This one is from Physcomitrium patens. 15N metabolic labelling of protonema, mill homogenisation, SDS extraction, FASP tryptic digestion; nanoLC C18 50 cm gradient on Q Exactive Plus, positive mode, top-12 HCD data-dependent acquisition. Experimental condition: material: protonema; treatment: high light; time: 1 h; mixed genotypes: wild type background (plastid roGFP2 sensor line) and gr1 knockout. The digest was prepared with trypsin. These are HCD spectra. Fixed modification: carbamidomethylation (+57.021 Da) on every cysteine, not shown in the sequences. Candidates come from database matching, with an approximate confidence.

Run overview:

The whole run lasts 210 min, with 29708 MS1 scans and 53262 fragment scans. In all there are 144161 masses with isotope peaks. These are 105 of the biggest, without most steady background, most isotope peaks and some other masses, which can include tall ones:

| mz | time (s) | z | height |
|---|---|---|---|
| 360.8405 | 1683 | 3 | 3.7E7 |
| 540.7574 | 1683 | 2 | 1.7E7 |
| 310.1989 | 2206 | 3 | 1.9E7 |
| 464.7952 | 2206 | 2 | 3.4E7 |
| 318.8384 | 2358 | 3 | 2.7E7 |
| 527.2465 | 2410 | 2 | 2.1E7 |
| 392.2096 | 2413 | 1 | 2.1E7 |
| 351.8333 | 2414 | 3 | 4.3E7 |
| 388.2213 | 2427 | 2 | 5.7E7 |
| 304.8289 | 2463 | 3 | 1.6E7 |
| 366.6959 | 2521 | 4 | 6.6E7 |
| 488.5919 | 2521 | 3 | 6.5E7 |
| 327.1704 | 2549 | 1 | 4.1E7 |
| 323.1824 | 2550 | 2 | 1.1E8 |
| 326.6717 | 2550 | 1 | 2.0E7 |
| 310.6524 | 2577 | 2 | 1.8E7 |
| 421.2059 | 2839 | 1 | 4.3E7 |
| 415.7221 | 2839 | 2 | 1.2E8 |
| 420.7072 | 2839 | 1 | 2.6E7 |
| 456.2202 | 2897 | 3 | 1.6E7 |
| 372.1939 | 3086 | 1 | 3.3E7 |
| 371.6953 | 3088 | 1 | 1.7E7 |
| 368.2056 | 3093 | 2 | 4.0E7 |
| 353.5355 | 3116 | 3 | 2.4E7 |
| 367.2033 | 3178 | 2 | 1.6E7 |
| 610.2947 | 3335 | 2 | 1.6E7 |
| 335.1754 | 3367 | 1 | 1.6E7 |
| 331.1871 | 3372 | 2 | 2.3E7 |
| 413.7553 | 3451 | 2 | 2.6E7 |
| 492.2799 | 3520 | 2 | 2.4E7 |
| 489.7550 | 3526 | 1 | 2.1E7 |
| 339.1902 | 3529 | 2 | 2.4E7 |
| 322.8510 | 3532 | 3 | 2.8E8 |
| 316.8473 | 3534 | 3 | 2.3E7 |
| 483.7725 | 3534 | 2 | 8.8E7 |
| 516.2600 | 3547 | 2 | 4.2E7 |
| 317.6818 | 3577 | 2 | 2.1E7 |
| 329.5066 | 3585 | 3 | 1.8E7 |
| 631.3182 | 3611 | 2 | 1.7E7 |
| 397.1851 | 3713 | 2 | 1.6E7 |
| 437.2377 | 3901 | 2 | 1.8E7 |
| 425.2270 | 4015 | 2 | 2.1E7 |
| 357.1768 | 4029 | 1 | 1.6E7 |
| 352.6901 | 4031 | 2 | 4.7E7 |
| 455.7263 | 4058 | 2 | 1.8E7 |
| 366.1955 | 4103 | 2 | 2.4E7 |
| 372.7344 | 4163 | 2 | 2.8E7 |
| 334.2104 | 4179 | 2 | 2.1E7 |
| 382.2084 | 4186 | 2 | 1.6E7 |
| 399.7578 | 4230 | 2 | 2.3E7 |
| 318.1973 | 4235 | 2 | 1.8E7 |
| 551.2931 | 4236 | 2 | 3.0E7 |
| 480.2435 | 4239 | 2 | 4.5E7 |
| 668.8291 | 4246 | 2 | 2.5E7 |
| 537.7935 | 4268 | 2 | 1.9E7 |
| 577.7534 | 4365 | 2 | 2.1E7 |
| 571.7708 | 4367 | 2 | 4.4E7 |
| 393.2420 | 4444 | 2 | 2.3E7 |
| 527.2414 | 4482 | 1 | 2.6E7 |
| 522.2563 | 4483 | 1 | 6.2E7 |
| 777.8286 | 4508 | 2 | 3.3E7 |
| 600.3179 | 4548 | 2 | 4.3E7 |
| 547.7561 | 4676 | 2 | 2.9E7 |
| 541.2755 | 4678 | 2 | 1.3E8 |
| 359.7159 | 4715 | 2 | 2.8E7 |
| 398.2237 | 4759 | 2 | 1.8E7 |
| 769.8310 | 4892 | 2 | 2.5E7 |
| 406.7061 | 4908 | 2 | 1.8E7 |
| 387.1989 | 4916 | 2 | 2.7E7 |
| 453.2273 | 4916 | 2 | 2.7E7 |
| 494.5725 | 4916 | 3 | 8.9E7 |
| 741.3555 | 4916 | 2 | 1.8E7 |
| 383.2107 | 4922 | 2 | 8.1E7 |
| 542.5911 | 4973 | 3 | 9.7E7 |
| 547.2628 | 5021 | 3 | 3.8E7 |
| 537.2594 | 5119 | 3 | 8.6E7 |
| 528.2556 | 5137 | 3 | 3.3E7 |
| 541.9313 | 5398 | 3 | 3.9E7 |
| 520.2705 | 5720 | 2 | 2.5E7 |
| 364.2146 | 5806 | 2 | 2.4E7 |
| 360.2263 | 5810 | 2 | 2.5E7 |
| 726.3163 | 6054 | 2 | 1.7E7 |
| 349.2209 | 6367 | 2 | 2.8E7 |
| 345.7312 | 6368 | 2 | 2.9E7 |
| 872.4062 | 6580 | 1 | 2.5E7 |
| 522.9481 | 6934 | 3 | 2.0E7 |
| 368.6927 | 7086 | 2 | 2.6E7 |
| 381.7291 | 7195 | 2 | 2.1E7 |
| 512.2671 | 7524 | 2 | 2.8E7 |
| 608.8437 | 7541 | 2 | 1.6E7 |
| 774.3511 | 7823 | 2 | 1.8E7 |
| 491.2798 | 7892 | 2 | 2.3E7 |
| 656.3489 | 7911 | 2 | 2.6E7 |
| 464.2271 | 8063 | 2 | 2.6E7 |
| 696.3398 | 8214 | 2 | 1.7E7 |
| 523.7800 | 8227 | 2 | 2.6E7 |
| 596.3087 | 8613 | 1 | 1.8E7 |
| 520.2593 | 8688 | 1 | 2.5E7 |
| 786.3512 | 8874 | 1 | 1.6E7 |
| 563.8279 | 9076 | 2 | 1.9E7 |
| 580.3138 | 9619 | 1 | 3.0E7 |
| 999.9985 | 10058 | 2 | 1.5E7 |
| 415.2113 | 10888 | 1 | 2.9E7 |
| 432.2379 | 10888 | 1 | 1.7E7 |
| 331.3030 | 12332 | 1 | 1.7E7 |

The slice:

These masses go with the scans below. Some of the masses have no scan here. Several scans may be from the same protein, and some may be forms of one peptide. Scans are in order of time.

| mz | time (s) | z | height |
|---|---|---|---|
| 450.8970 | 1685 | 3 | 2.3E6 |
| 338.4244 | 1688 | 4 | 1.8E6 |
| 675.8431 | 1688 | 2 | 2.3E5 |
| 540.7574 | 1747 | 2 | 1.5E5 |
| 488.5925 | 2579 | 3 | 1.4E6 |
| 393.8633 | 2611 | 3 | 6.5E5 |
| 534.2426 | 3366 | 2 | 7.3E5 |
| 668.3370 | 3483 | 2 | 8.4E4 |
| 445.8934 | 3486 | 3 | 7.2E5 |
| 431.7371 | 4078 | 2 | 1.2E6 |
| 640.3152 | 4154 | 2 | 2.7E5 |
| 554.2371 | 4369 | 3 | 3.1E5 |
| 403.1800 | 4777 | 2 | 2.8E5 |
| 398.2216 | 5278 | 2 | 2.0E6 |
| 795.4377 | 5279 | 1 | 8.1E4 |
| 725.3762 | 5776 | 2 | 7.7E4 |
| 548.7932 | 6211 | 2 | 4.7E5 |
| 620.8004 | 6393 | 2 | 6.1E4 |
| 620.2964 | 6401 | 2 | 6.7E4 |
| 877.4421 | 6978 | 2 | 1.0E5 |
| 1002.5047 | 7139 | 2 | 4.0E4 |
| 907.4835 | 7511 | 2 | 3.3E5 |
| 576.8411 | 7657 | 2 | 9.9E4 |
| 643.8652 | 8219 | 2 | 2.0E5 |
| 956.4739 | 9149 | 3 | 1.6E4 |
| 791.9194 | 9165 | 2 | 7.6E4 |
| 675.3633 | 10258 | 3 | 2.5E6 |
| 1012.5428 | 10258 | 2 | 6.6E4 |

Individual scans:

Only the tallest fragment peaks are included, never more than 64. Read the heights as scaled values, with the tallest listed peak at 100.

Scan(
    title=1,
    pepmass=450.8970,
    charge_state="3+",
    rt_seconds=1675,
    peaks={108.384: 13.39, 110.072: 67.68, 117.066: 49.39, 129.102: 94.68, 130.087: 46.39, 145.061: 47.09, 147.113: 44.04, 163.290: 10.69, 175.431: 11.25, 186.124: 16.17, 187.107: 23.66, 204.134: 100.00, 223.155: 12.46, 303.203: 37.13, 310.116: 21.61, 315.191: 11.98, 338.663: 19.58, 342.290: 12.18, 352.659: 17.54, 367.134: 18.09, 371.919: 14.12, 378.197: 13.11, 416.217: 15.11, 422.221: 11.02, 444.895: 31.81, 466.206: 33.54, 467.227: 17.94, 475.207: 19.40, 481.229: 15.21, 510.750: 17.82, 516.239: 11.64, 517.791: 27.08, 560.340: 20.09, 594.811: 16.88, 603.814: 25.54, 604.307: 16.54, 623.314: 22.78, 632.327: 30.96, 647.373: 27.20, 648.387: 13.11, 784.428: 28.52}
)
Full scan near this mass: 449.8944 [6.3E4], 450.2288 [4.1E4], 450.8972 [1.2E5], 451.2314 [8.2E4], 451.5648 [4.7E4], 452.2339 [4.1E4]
Interpretation: SGGDHIHSGTVVGK
Confidence: 0.99
Identified fragments:
m/z 147.113: y1
m/z 204.134: y2
m/z 303.203: y3
m/z 560.340: y6
m/z 647.373: y7
m/z 784.428: y8
m/z 517.791: y10^2
m/z 603.814: y12^2
m/z 632.327: y13^2
m/z 145.061: b2
m/z 352.659: b7^2
m/z 475.207: b10^2
m/z 129.102: y1-18
m/z 130.087: y1-17
m/z 186.124: y2-18
m/z 187.107: y2-17
m/z 594.811: y12-18^2
m/z 623.314: y13-18^2
m/z 466.206: b10-18^2
m/z 117.066: a2
m/z 444.895: parent-18^3
m/z 310.116: internal GDH
m/z 367.134: internal GGDH
m/z 110.072: immonium H

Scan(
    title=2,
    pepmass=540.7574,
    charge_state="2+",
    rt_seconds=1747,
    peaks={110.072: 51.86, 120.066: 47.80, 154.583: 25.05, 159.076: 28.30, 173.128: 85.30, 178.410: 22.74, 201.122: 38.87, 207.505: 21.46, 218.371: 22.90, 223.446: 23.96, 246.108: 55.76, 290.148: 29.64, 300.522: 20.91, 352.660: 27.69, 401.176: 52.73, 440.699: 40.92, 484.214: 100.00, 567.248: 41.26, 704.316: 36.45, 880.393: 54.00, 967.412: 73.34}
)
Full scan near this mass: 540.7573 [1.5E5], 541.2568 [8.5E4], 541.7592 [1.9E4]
Interpretation: LSGGDHIHSGT
Confidence: 0.99
Identified fragments:
m/z 120.066: y1
m/z 401.176: y4
m/z 880.393: y9
m/z 440.699: y9^2
m/z 967.412: y10
m/z 484.214: y10^2
m/z 201.122: b2
m/z 567.248: b6
m/z 159.076: y2-18
m/z 246.108: y3-18
m/z 173.128: a2
m/z 110.072: immonium H

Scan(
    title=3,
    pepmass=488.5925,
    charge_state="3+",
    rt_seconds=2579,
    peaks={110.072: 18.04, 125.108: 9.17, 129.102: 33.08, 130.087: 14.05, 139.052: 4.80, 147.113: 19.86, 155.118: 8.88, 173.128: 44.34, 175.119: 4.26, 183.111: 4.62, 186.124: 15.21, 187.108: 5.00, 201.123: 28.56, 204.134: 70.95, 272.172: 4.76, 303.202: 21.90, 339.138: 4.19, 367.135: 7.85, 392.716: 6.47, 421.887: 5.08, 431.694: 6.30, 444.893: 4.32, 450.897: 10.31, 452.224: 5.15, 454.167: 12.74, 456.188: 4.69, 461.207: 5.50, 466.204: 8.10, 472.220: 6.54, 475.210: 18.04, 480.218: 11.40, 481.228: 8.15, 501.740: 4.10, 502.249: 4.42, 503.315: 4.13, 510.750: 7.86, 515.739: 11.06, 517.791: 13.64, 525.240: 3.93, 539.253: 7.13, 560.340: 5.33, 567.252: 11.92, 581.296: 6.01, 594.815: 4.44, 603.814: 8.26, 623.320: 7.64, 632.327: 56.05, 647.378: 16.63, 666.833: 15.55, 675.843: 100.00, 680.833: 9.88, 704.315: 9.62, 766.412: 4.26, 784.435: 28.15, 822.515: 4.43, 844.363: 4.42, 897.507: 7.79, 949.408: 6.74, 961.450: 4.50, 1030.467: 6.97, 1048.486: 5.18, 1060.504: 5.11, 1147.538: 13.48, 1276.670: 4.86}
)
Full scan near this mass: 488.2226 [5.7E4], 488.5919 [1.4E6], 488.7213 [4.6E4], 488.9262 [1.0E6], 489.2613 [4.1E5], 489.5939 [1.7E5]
Against scan 1, the neutral mass is about 113.09 Da heavier. The peaks in common include scan 1's y2, y3, y6, y7, y8, y10^2, y12^2 and y13^2.
Interpretation: LSGGDHIHSGTVVGK
Confidence: 0.99
Identified fragments:
m/z 147.113: y1
m/z 204.134: y2
m/z 303.202: y3
m/z 503.315: y5
m/z 560.340: y6
m/z 647.378: y7
m/z 784.435: y8
m/z 392.716: y8^2
m/z 897.507: y9
m/z 517.791: y10^2
m/z 603.814: y12^2
m/z 632.327: y13^2
m/z 421.887: y13^3
m/z 675.843: y14^2
m/z 450.897: y14^3
m/z 201.123: b2
m/z 567.252: b6
m/z 961.450: b10
m/z 481.228: b10^2
m/z 129.102: y1-18
m/z 130.087: y1-17
m/z 186.124: y2-18
m/z 187.108: y2-17
m/z 594.815: y12-18^2
m/z 623.320: y13-18^2
m/z 666.833: y14-18^2
m/z 183.111: b2-18
m/z 472.220: b10-18^2
m/z 173.128: a2
m/z 367.135: internal GGDH
m/z 110.072: immonium H

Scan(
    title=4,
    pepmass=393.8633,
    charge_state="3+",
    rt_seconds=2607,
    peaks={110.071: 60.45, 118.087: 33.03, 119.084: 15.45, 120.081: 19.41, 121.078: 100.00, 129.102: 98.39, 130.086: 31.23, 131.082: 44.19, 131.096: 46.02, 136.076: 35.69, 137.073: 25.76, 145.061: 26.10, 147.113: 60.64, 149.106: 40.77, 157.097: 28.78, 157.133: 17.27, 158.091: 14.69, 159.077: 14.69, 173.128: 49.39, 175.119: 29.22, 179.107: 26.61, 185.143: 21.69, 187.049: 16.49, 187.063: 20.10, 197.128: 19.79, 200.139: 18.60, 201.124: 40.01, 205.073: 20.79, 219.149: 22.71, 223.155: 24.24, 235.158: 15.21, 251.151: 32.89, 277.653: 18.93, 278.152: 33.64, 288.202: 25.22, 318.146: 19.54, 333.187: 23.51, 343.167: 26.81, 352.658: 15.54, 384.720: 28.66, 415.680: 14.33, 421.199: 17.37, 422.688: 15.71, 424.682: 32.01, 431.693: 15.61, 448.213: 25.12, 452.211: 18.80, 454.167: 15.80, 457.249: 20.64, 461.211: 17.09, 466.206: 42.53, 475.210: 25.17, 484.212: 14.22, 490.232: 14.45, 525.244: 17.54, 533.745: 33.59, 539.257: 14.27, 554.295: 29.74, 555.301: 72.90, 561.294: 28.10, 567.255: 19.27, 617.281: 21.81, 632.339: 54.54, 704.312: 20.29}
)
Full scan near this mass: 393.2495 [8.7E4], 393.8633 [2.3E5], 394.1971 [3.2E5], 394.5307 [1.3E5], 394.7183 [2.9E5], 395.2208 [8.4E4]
Interpretation: LSGGDHIHSGTV
Confidence: 0.40
Identified fragments:
m/z 118.087: y1
m/z 490.232: y10^2
m/z 533.745: y11^2
m/z 201.124: b2
m/z 567.255: b6
m/z 173.128: a2
m/z 539.257: a6
m/z 110.071: immonium H

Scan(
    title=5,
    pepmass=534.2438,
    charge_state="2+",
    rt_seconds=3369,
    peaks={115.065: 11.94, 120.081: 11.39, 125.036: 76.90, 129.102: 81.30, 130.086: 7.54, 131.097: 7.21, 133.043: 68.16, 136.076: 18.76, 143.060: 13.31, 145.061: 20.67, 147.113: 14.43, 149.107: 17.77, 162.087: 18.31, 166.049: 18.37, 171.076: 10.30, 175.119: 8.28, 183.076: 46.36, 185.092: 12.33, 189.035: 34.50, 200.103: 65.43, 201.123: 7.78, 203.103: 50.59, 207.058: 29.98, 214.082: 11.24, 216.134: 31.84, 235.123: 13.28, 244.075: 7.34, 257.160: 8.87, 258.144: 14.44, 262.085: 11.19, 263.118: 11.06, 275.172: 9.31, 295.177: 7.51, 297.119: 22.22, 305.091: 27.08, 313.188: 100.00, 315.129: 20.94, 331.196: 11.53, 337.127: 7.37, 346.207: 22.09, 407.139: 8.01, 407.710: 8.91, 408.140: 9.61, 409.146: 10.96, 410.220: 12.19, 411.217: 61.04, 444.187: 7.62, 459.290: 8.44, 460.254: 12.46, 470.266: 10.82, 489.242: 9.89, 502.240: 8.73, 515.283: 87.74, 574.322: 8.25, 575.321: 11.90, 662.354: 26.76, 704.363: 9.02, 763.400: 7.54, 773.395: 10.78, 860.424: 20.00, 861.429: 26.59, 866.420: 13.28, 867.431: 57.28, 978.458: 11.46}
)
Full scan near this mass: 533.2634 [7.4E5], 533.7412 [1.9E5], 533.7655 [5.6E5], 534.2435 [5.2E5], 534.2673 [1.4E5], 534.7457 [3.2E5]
Interpretation: SGCTFPSKPS
Confidence: 0.99
Identified fragments:
m/z 203.103: y2
m/z 331.196: y3
m/z 515.283: y5
m/z 258.144: y5^2
m/z 662.354: y6
m/z 763.400: y7
m/z 145.061: b2
m/z 305.091: b3
m/z 185.092: y2-18
m/z 313.188: y3-18
m/z 460.254: internal FPSK
m/z 120.081: immonium F
m/z 133.043: immonium C(cam)

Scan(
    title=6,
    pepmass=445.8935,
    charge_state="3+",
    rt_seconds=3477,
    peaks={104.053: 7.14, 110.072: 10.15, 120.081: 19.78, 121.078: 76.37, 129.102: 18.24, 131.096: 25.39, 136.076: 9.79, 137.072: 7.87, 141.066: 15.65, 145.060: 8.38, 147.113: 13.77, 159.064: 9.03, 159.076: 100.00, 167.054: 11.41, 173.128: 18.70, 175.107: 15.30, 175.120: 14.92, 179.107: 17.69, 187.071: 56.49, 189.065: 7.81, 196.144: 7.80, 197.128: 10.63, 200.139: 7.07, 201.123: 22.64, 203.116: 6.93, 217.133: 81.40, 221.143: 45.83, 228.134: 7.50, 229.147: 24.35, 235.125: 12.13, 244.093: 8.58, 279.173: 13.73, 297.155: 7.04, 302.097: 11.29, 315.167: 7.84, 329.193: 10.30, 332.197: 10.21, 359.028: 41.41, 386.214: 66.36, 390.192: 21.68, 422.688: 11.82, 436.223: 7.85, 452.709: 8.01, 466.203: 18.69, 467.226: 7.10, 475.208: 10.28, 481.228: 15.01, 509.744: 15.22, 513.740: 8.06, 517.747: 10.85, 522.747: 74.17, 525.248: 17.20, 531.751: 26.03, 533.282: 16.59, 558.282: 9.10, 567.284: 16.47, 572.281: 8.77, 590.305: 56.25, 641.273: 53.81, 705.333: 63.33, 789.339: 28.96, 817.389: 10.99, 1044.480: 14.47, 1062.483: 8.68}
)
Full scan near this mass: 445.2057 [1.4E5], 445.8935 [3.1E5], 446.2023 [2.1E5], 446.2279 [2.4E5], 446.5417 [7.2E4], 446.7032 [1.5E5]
Compared with scan 3, this peptide measures about 128.10 Da lighter. Shared peaks include that scan's b2 and b10^2. Moved by the same mass: that scan's y3 to 175.107 (y2 here).
Interpretation: LSGGDHIHSGTVVG
Confidence: 0.99
Identified fragments:
m/z 175.107: y2
m/z 201.123: b2
m/z 315.167: b4
m/z 817.389: b8
m/z 452.709: b9^2
m/z 481.228: b10^2
m/z 1062.483: b11
m/z 531.751: b11^2
m/z 297.155: b4-18
m/z 1044.480: b11-18
m/z 522.747: b11-18^2
m/z 572.281: b12-18^2
m/z 173.128: a2
m/z 110.072: immonium H

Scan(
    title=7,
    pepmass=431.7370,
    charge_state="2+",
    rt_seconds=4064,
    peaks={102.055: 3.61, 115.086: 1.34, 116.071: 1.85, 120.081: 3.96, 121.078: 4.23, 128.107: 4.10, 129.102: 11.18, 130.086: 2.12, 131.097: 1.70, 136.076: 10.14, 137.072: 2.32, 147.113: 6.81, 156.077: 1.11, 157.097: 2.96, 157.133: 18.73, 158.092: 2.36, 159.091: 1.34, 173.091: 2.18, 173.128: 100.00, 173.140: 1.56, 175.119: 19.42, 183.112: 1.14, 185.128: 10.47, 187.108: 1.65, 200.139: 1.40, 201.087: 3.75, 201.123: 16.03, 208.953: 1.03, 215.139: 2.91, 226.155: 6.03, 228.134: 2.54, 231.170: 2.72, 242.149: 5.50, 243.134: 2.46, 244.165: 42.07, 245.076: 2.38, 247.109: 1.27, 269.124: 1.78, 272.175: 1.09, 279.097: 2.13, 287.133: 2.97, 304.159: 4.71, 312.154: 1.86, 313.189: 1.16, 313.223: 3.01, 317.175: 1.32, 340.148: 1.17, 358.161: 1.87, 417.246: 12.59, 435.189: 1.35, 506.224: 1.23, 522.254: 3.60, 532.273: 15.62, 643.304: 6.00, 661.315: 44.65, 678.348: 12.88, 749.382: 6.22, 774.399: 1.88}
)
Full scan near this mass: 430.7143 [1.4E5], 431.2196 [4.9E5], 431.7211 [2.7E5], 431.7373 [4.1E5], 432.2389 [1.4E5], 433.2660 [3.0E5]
Interpretation: LAGVYDPK
Confidence: 0.99
Identified fragments:
m/z 147.113: y1
m/z 244.165: y2
m/z 522.254: y4
m/z 678.348: y6
m/z 749.382: y7
m/z 185.128: b2
m/z 242.149: b3
m/z 129.102: y1-18
m/z 130.086: y1-17
m/z 226.155: y2-18
m/z 661.315: y6-17
m/z 157.133: a2
m/z 228.134: internal AGV
m/z 435.189: internal GVYD
m/z 136.076: immonium Y

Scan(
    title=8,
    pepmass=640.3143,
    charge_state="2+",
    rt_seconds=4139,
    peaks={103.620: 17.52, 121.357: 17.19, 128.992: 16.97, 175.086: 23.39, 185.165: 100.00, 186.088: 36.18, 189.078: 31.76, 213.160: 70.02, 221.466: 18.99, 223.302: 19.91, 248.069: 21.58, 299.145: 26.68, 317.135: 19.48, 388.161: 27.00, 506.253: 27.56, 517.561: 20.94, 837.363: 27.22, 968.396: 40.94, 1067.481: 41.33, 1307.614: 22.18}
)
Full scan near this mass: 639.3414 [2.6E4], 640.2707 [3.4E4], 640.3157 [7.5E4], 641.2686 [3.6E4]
Interpretation: VIVMDTDGSQSK
Confidence: 0.90
Identified fragments:
m/z 506.253: y5
m/z 837.363: y8
m/z 968.396: y9
m/z 1067.481: y10
m/z 213.160: b2
m/z 185.165: a2

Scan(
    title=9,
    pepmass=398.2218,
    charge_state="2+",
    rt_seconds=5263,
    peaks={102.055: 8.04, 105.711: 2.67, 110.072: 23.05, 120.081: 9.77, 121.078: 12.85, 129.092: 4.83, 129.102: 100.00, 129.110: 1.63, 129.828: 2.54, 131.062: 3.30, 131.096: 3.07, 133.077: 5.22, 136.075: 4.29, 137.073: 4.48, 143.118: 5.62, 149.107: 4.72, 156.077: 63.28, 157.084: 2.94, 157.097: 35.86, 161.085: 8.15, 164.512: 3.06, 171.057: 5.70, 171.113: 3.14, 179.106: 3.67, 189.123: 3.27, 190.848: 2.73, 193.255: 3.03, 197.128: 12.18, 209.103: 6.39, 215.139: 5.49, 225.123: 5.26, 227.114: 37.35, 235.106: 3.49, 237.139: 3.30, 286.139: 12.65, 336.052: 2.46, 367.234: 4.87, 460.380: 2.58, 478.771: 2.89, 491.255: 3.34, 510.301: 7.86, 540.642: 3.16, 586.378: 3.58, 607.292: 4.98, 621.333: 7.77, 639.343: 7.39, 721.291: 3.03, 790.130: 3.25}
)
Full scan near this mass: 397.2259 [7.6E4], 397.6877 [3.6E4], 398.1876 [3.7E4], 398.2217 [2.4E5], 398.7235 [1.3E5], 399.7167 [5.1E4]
Interpretation: GVEIGLAH
Confidence: 0.90
Identified fragments:
m/z 156.077: y1
m/z 227.114: y2
m/z 510.301: y5
m/z 639.343: y6
m/z 157.097: b2
m/z 286.139: b3
m/z 209.103: y2-18
m/z 621.333: y6-18
m/z 129.102: a2
m/z 143.118: internal IG-28
m/z 171.113: internal IG
m/z 102.055: immonium E
m/z 110.072: immonium H

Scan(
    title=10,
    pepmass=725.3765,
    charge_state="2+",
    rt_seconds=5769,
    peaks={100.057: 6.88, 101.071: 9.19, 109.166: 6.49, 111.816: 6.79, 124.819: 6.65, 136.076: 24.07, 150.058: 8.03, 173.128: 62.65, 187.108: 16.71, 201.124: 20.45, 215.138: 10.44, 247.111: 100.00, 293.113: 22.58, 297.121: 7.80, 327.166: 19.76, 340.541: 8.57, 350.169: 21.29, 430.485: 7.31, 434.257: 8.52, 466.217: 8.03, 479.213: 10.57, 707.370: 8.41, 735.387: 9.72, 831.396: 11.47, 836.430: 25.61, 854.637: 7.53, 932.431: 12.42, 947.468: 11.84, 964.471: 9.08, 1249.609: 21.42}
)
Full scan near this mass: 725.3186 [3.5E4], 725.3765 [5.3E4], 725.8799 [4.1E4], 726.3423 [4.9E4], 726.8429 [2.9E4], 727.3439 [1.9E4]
Interpretation: TVDGIQTSVDSTVK
Confidence: 0.90
Identified fragments:
m/z 434.257: y4
m/z 735.387: y7
m/z 836.430: y8
m/z 964.471: y9
m/z 1249.609: y12
m/z 201.124: b2
m/z 947.468: y9-17
m/z 173.128: a2
m/z 101.071: immonium Q

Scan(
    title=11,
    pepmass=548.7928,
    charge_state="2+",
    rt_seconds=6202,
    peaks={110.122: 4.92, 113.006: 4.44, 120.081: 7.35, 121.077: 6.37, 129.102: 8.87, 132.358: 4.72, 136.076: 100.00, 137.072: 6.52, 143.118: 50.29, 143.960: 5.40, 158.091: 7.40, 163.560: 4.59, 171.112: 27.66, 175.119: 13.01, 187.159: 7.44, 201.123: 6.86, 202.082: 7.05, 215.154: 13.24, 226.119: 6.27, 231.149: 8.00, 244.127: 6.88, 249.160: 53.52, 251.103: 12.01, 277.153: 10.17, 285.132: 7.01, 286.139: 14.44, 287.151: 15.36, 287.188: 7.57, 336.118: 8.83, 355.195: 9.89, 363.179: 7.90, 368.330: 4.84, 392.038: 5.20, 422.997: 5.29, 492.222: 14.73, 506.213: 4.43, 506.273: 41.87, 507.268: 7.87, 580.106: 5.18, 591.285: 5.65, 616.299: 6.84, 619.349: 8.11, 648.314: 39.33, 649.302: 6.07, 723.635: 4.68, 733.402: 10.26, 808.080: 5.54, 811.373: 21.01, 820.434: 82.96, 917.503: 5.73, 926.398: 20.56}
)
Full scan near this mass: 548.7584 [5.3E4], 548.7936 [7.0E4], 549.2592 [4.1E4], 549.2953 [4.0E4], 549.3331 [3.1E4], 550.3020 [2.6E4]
Interpretation: YLSNLPAYR
Confidence: 0.99
Identified fragments:
m/z 175.119: y1
m/z 506.273: y4
m/z 619.349: y5
m/z 733.402: y6
m/z 820.434: y7
m/z 277.153: b2
m/z 158.091: y1-17
m/z 249.160: a2
m/z 201.123: internal LS
m/z 202.082: internal SN
m/z 136.076: immonium Y

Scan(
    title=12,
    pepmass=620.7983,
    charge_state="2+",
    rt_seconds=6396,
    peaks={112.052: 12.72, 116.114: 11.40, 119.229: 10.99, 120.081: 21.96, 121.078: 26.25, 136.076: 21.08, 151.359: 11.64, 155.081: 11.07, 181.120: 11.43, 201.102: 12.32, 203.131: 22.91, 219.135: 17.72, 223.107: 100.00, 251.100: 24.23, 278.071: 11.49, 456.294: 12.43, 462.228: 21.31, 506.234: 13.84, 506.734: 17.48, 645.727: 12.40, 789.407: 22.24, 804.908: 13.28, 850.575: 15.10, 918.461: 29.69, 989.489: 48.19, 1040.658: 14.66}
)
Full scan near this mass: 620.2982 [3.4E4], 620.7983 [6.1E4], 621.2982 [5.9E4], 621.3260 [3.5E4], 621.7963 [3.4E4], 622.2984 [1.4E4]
Interpretation: SYAEDVLETGR selected as M+1
Confidence: 0.85
Identified fragments:
m/z 462.228: y4
m/z 789.407: y7
m/z 918.461: y8
m/z 989.489: y9
m/z 251.100: b2
m/z 223.107: a2
m/z 136.076: immonium Y

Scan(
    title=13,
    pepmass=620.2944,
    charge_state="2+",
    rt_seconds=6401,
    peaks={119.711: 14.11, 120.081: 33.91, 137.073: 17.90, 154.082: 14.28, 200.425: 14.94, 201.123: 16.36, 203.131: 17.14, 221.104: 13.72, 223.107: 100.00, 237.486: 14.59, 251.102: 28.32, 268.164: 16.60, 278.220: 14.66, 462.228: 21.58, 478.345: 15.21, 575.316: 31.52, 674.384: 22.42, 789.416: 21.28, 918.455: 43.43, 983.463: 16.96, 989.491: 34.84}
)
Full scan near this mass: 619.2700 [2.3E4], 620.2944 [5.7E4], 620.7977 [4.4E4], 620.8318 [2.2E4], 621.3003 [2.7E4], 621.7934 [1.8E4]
Interpretation: SYAEDVLETGR
Confidence: 0.99
Identified fragments:
m/z 462.228: y4
m/z 575.316: y5
m/z 674.384: y6
m/z 789.416: y7
m/z 918.455: y8
m/z 989.491: y9
m/z 251.102: b2
m/z 223.107: a2

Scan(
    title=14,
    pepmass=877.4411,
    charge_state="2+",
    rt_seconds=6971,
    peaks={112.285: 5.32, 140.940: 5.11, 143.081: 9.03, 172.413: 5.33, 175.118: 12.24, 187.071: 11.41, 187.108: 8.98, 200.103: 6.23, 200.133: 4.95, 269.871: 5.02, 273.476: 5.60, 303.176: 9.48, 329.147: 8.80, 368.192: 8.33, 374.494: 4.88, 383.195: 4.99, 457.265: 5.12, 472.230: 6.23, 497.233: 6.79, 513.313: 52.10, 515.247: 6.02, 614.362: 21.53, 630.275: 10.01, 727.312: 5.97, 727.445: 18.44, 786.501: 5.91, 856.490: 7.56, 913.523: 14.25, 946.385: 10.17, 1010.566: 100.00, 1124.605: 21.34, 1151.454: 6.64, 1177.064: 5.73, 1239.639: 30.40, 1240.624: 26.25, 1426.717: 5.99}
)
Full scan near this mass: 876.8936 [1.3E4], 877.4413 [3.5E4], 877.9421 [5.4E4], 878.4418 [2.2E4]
Interpretation: AAGESVDNPGELTPLQR
Confidence: 0.99
Identified fragments:
m/z 175.118: y1
m/z 303.176: y2
m/z 513.313: y4
m/z 614.362: y5
m/z 727.445: y6
m/z 856.490: y7
m/z 913.523: y8
m/z 457.265: y8^2
m/z 1010.566: y9
m/z 1124.605: y10
m/z 1239.639: y11
m/z 143.081: b2
m/z 200.103: b3
m/z 329.147: b4
m/z 515.247: b6
m/z 630.275: b7
m/z 497.233: b6-18
m/z 187.071: internal GE
m/z 187.108: internal SV

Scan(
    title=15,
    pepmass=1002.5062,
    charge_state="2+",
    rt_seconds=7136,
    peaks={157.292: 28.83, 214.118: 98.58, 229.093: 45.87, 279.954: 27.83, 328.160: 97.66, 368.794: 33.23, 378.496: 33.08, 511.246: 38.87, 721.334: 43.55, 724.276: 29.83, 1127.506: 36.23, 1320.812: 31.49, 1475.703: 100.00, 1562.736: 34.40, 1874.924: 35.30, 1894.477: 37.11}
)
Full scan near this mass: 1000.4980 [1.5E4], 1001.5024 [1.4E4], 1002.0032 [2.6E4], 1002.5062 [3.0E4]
Interpretation: VNNLSPEVQSTLSETEQK selected as M+1
Confidence: 0.90
Identified fragments:
m/z 721.334: y6
m/z 1475.703: y13
m/z 1562.736: y14
m/z 214.118: b2
m/z 328.160: b3
m/z 511.246: b5-17
m/z 229.093: internal NN

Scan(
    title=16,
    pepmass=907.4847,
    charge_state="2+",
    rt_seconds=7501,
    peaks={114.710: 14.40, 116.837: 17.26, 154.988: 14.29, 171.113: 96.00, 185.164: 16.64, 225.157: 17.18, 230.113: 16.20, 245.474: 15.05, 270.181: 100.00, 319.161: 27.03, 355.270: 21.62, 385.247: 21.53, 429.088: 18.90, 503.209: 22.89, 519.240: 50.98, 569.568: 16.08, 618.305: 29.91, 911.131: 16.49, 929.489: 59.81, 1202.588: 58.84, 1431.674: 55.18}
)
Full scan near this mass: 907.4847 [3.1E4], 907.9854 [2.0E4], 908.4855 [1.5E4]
Interpretation: VAVITQGTDPTIVAEDGK
Confidence: 0.90
Identified fragments:
m/z 319.161: y3
m/z 519.240: y5
m/z 618.305: y6
m/z 929.489: y9
m/z 1202.588: y12
m/z 171.113: b2
m/z 270.181: b3
m/z 230.113: internal TQ
m/z 385.247: internal AVIT

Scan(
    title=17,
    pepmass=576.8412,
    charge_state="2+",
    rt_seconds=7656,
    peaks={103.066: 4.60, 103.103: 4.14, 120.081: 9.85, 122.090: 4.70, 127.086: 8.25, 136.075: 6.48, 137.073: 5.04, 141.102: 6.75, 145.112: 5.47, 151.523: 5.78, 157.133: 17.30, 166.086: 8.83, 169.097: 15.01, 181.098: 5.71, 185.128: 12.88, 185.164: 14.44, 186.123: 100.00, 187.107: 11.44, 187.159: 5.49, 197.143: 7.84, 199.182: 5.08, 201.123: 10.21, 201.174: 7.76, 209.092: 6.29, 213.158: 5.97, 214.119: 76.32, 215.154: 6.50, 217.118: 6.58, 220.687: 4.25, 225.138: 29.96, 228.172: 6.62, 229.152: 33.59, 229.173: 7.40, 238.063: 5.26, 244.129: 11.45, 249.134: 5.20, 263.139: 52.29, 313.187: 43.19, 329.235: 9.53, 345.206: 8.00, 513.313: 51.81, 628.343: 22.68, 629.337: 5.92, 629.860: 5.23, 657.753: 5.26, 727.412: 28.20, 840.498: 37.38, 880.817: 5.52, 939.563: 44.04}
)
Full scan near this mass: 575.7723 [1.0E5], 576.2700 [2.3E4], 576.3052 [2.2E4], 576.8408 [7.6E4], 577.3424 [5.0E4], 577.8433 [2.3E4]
Interpretation: NVVLVDIRPQ
Confidence: 0.99
Identified fragments:
m/z 244.129: y2
m/z 513.313: y4
m/z 628.343: y5
m/z 727.412: y6
m/z 840.498: y7
m/z 939.563: y8
m/z 214.119: b2
m/z 313.187: b3
m/z 186.123: a2
m/z 185.164: internal VL-28
m/z 213.158: internal VL

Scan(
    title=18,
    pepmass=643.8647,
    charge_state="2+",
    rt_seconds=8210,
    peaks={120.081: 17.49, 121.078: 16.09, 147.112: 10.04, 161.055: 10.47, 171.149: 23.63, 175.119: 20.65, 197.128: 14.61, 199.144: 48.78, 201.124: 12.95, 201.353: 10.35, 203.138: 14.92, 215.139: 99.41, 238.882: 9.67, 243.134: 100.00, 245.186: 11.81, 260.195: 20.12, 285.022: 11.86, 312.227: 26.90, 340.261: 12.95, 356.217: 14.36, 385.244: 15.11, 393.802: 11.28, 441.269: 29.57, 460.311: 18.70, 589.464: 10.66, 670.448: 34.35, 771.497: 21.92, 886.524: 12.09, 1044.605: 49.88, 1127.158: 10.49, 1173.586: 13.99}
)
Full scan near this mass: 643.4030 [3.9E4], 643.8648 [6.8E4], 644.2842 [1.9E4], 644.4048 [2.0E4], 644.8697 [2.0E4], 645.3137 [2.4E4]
Interpretation: LEGTDTPISILK
Confidence: 0.99
Identified fragments:
m/z 147.112: y1
m/z 260.195: y2
m/z 460.311: y4
m/z 670.448: y6
m/z 771.497: y7
m/z 886.524: y8
m/z 243.134: b2
m/z 215.139: a2
m/z 201.124: internal IS

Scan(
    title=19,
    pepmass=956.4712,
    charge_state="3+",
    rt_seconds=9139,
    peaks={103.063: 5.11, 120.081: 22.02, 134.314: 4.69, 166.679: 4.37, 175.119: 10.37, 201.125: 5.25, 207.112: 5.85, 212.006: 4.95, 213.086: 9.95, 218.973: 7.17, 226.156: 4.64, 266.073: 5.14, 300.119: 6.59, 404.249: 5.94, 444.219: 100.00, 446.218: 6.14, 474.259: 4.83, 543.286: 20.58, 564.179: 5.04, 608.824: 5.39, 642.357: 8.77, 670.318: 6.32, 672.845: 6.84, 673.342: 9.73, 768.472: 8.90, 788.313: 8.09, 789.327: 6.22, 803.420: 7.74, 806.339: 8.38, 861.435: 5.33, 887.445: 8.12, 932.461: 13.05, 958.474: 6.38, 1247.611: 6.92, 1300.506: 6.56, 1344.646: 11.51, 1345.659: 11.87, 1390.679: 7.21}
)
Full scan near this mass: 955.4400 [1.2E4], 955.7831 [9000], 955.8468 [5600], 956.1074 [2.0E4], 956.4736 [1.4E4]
Interpretation: KPIAVEDDANSFSFPDSIEAAQESVAK selected as M+2
Confidence: 0.60
Identified fragments:
m/z 404.249: y4
m/z 803.420: y8
m/z 932.461: y9
m/z 1247.611: y12
m/z 1344.646: y13
m/z 672.845: y13^2
m/z 226.156: b2
m/z 201.125: y2-17
m/z 958.474: b18-18^2
m/z 300.119: internal PDS
m/z 120.081: immonium F
m/z 673.342: y13^2 13C
m/z 1345.659: y13 13C

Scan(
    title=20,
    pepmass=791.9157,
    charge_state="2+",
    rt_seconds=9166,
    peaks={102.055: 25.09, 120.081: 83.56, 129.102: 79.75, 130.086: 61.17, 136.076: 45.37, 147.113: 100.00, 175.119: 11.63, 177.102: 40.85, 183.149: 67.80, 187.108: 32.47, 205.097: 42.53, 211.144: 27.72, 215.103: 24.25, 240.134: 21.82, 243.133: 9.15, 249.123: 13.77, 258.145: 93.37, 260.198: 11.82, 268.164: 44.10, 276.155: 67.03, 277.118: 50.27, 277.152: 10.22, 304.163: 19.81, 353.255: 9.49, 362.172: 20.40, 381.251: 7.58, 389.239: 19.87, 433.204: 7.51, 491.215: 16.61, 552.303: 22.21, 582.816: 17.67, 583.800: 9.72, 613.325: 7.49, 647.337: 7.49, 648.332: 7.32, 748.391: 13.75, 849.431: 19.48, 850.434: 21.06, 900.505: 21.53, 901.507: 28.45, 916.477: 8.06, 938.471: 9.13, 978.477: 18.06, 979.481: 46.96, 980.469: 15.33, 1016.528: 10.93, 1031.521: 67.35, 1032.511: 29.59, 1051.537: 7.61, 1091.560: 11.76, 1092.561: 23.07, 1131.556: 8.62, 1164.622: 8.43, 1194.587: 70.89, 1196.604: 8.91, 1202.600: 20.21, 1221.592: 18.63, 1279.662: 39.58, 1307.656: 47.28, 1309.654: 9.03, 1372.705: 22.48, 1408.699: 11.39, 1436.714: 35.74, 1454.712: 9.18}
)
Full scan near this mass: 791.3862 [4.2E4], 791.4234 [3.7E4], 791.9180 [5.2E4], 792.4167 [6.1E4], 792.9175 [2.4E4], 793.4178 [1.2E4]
Interpretation: GFVDLLRDDYIEK
Confidence: 0.99
Identified fragments:
m/z 147.113: y1
m/z 276.155: y2
m/z 389.239: y3
m/z 552.303: y4
m/z 938.471: y7
m/z 1051.537: y8
m/z 1164.622: y9
m/z 582.816: y9^2
m/z 1279.662: y10
m/z 205.097: b2
m/z 304.163: b3
m/z 916.477: b8
m/z 1031.521: b9
m/z 1194.587: b10
m/z 1307.656: b11
m/z 1436.714: b12
m/z 129.102: y1-18
m/z 130.086: y1-17
m/z 258.145: y2-18
m/z 177.102: a2
m/z 187.108: internal VD-28
m/z 215.103: internal VD
m/z 243.133: internal IE
m/z 277.152: internal YI
m/z 362.172: internal FVD
m/z 102.055: immonium E
m/z 120.081: immonium F
m/z 136.076: immonium Y

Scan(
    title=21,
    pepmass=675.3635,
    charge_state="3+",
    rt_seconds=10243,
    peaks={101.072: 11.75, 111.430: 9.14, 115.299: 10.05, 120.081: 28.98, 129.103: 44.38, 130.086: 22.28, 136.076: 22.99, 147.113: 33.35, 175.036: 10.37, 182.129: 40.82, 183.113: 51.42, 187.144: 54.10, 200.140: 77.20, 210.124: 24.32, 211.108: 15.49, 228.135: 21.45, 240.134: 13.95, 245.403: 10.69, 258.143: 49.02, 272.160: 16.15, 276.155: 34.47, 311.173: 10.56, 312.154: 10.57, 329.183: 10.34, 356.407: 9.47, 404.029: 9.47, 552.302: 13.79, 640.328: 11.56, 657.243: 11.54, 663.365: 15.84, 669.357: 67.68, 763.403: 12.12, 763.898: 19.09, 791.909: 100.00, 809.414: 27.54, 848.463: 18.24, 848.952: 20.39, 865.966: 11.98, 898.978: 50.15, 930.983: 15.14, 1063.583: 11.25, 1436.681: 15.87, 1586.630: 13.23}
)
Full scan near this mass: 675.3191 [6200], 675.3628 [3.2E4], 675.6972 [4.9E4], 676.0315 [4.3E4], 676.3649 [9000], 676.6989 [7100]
Against scan 20, this peptide measures about 441.25 Da heavier. Shared peaks include that scan's y1, y2 and y4.
Interpretation: QVTLGFVDLLRDDYIEK
Confidence: 0.99
Identified fragments:
m/z 147.113: y1
m/z 276.155: y2
m/z 552.302: y4
m/z 640.328: y10^2
m/z 763.403: y12^2
m/z 791.909: y13^2
m/z 848.463: y14^2
m/z 898.978: y15^2
m/z 228.135: b2
m/z 329.183: b3
m/z 129.103: y1-18
m/z 130.086: y1-17
m/z 258.143: y2-18
m/z 210.124: b2-18
m/z 211.108: b2-17
m/z 311.173: b3-18
m/z 312.154: b3-17
m/z 809.414: b14-18^2
m/z 865.966: b15-18^2
m/z 930.983: b16-17^2
m/z 101.072: a1
m/z 200.140: a2
m/z 669.357: parent-18^3
m/z 272.160: internal TLG
m/z 120.081: immonium F
m/z 136.076: immonium Y
m/z 763.898: y12^2 13C

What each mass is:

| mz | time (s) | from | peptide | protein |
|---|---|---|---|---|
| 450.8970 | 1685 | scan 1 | SGGDHIHSGTVVGK | rbcL |
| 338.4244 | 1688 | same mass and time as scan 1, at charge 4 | SGGDHIHSGTVVGK | rbcL |
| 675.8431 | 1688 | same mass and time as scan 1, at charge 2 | SGGDHIHSGTVVGK | rbcL |
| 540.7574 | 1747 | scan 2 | LSGGDHIHSGT | rbcL |
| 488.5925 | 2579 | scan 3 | LSGGDHIHSGTVVGK | rbcL |
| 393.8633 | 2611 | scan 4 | LSGGDHIHSGTV (only a guess) | rbcL, if the peptide is right |
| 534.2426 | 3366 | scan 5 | SGCTFPSKPS | ADK |
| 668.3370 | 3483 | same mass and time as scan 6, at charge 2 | LSGGDHIHSGTVVG | rbcL |
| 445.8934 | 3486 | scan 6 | LSGGDHIHSGTVVG | rbcL |
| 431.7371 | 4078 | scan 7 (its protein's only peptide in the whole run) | LAGVYDPK | Malate dehydrogenase (A9RZZ9) (rests on one peptide) |
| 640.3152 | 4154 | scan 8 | VIVMDTDGSQSK | Rhodanese domain-containing protein (A0A7I4DPW0) |
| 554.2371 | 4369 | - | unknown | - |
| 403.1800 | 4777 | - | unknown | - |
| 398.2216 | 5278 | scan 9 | GVEIGLAH | Photosystem I reaction center subunit XI, chloroplastic (A0A2K1KIF2) |
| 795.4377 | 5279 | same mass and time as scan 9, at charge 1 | GVEIGLAH | Photosystem I reaction center subunit XI, chloroplastic (A0A2K1KIF2) |
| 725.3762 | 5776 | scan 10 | TVDGIQTSVDSTVK | Rhodanese domain-containing protein (A0A7I4DPW0) |
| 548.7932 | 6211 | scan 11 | YLSNLPAYR | Photosystem I reaction center subunit XI, chloroplastic (A0A2K1KIF2) |
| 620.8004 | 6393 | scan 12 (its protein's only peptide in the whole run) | SYAEDVLETGR selected as M+1 | L-2-hydroxyglutarate dehydrogenase, mitochondrial (A0A2K1IEC6) (rests on one peptide) |
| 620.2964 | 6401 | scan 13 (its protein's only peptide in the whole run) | SYAEDVLETGR | L-2-hydroxyglutarate dehydrogenase, mitochondrial (A0A2K1IEC6) (rests on one peptide) |
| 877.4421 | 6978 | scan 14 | AAGESVDNPGELTPLQR | Rhodanese domain-containing protein (A0A7I4DPW0) |
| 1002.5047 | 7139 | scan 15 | VNNLSPEVQSTLSETEQK selected as M+1 | Rhodanese domain-containing protein (A0A7I4DPW0) |
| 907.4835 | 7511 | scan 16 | VAVITQGTDPTIVAEDGK | ADK |
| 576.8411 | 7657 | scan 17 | NVVLVDIRPQ | Rhodanese domain-containing protein (A0A7I4DPW0) |
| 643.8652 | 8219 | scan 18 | LEGTDTPISILK | Rhodanese domain-containing protein (A0A7I4DPW0) |
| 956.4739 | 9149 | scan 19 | KPIAVEDDANSFSFPDSIEAAQESVAK selected as M+2 (uncertain) | Rhodanese domain-containing protein (A0A7I4DPW0), if the peptide is right |
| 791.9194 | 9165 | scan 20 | GFVDLLRDDYIEK | rbcL |
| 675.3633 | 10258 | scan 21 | QVTLGFVDLLRDDYIEK | rbcL |
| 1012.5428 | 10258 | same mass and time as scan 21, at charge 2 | QVTLGFVDLLRDDYIEK | rbcL |

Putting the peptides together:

- Scans 1, 2, 3, 6, 20 and 21: 6 peptides of Ribulose bisphosphate carboxylase large chain (rbcL, P34915). These scans cover residues 320-334 and 340-356 of its 475 residues. Scan 4 may belong here too.
- Scans 5 and 16: 2 peptides of Adenosine kinase (ADK, O49923). These scans cover residues 257-274 and 330-339 of its 343 residues.
- Scans 8, 10, 14, 15, 17 and 18: 6 peptides of Rhodanese domain-containing protein (LOC112282921, A0A7I4DPW0). These scans cover residues 193-209, 296-309, 363-380, 457-466, 528-539 and 572-583 of its 765 residues. Scan 19 may belong here too.
- Scans 9 and 11: 2 peptides of Photosystem I reaction center subunit XI, chloroplastic (LOC112282532, A0A2K1KIF2). These scans cover residues 93-101 and 110-117 of its 225 residues.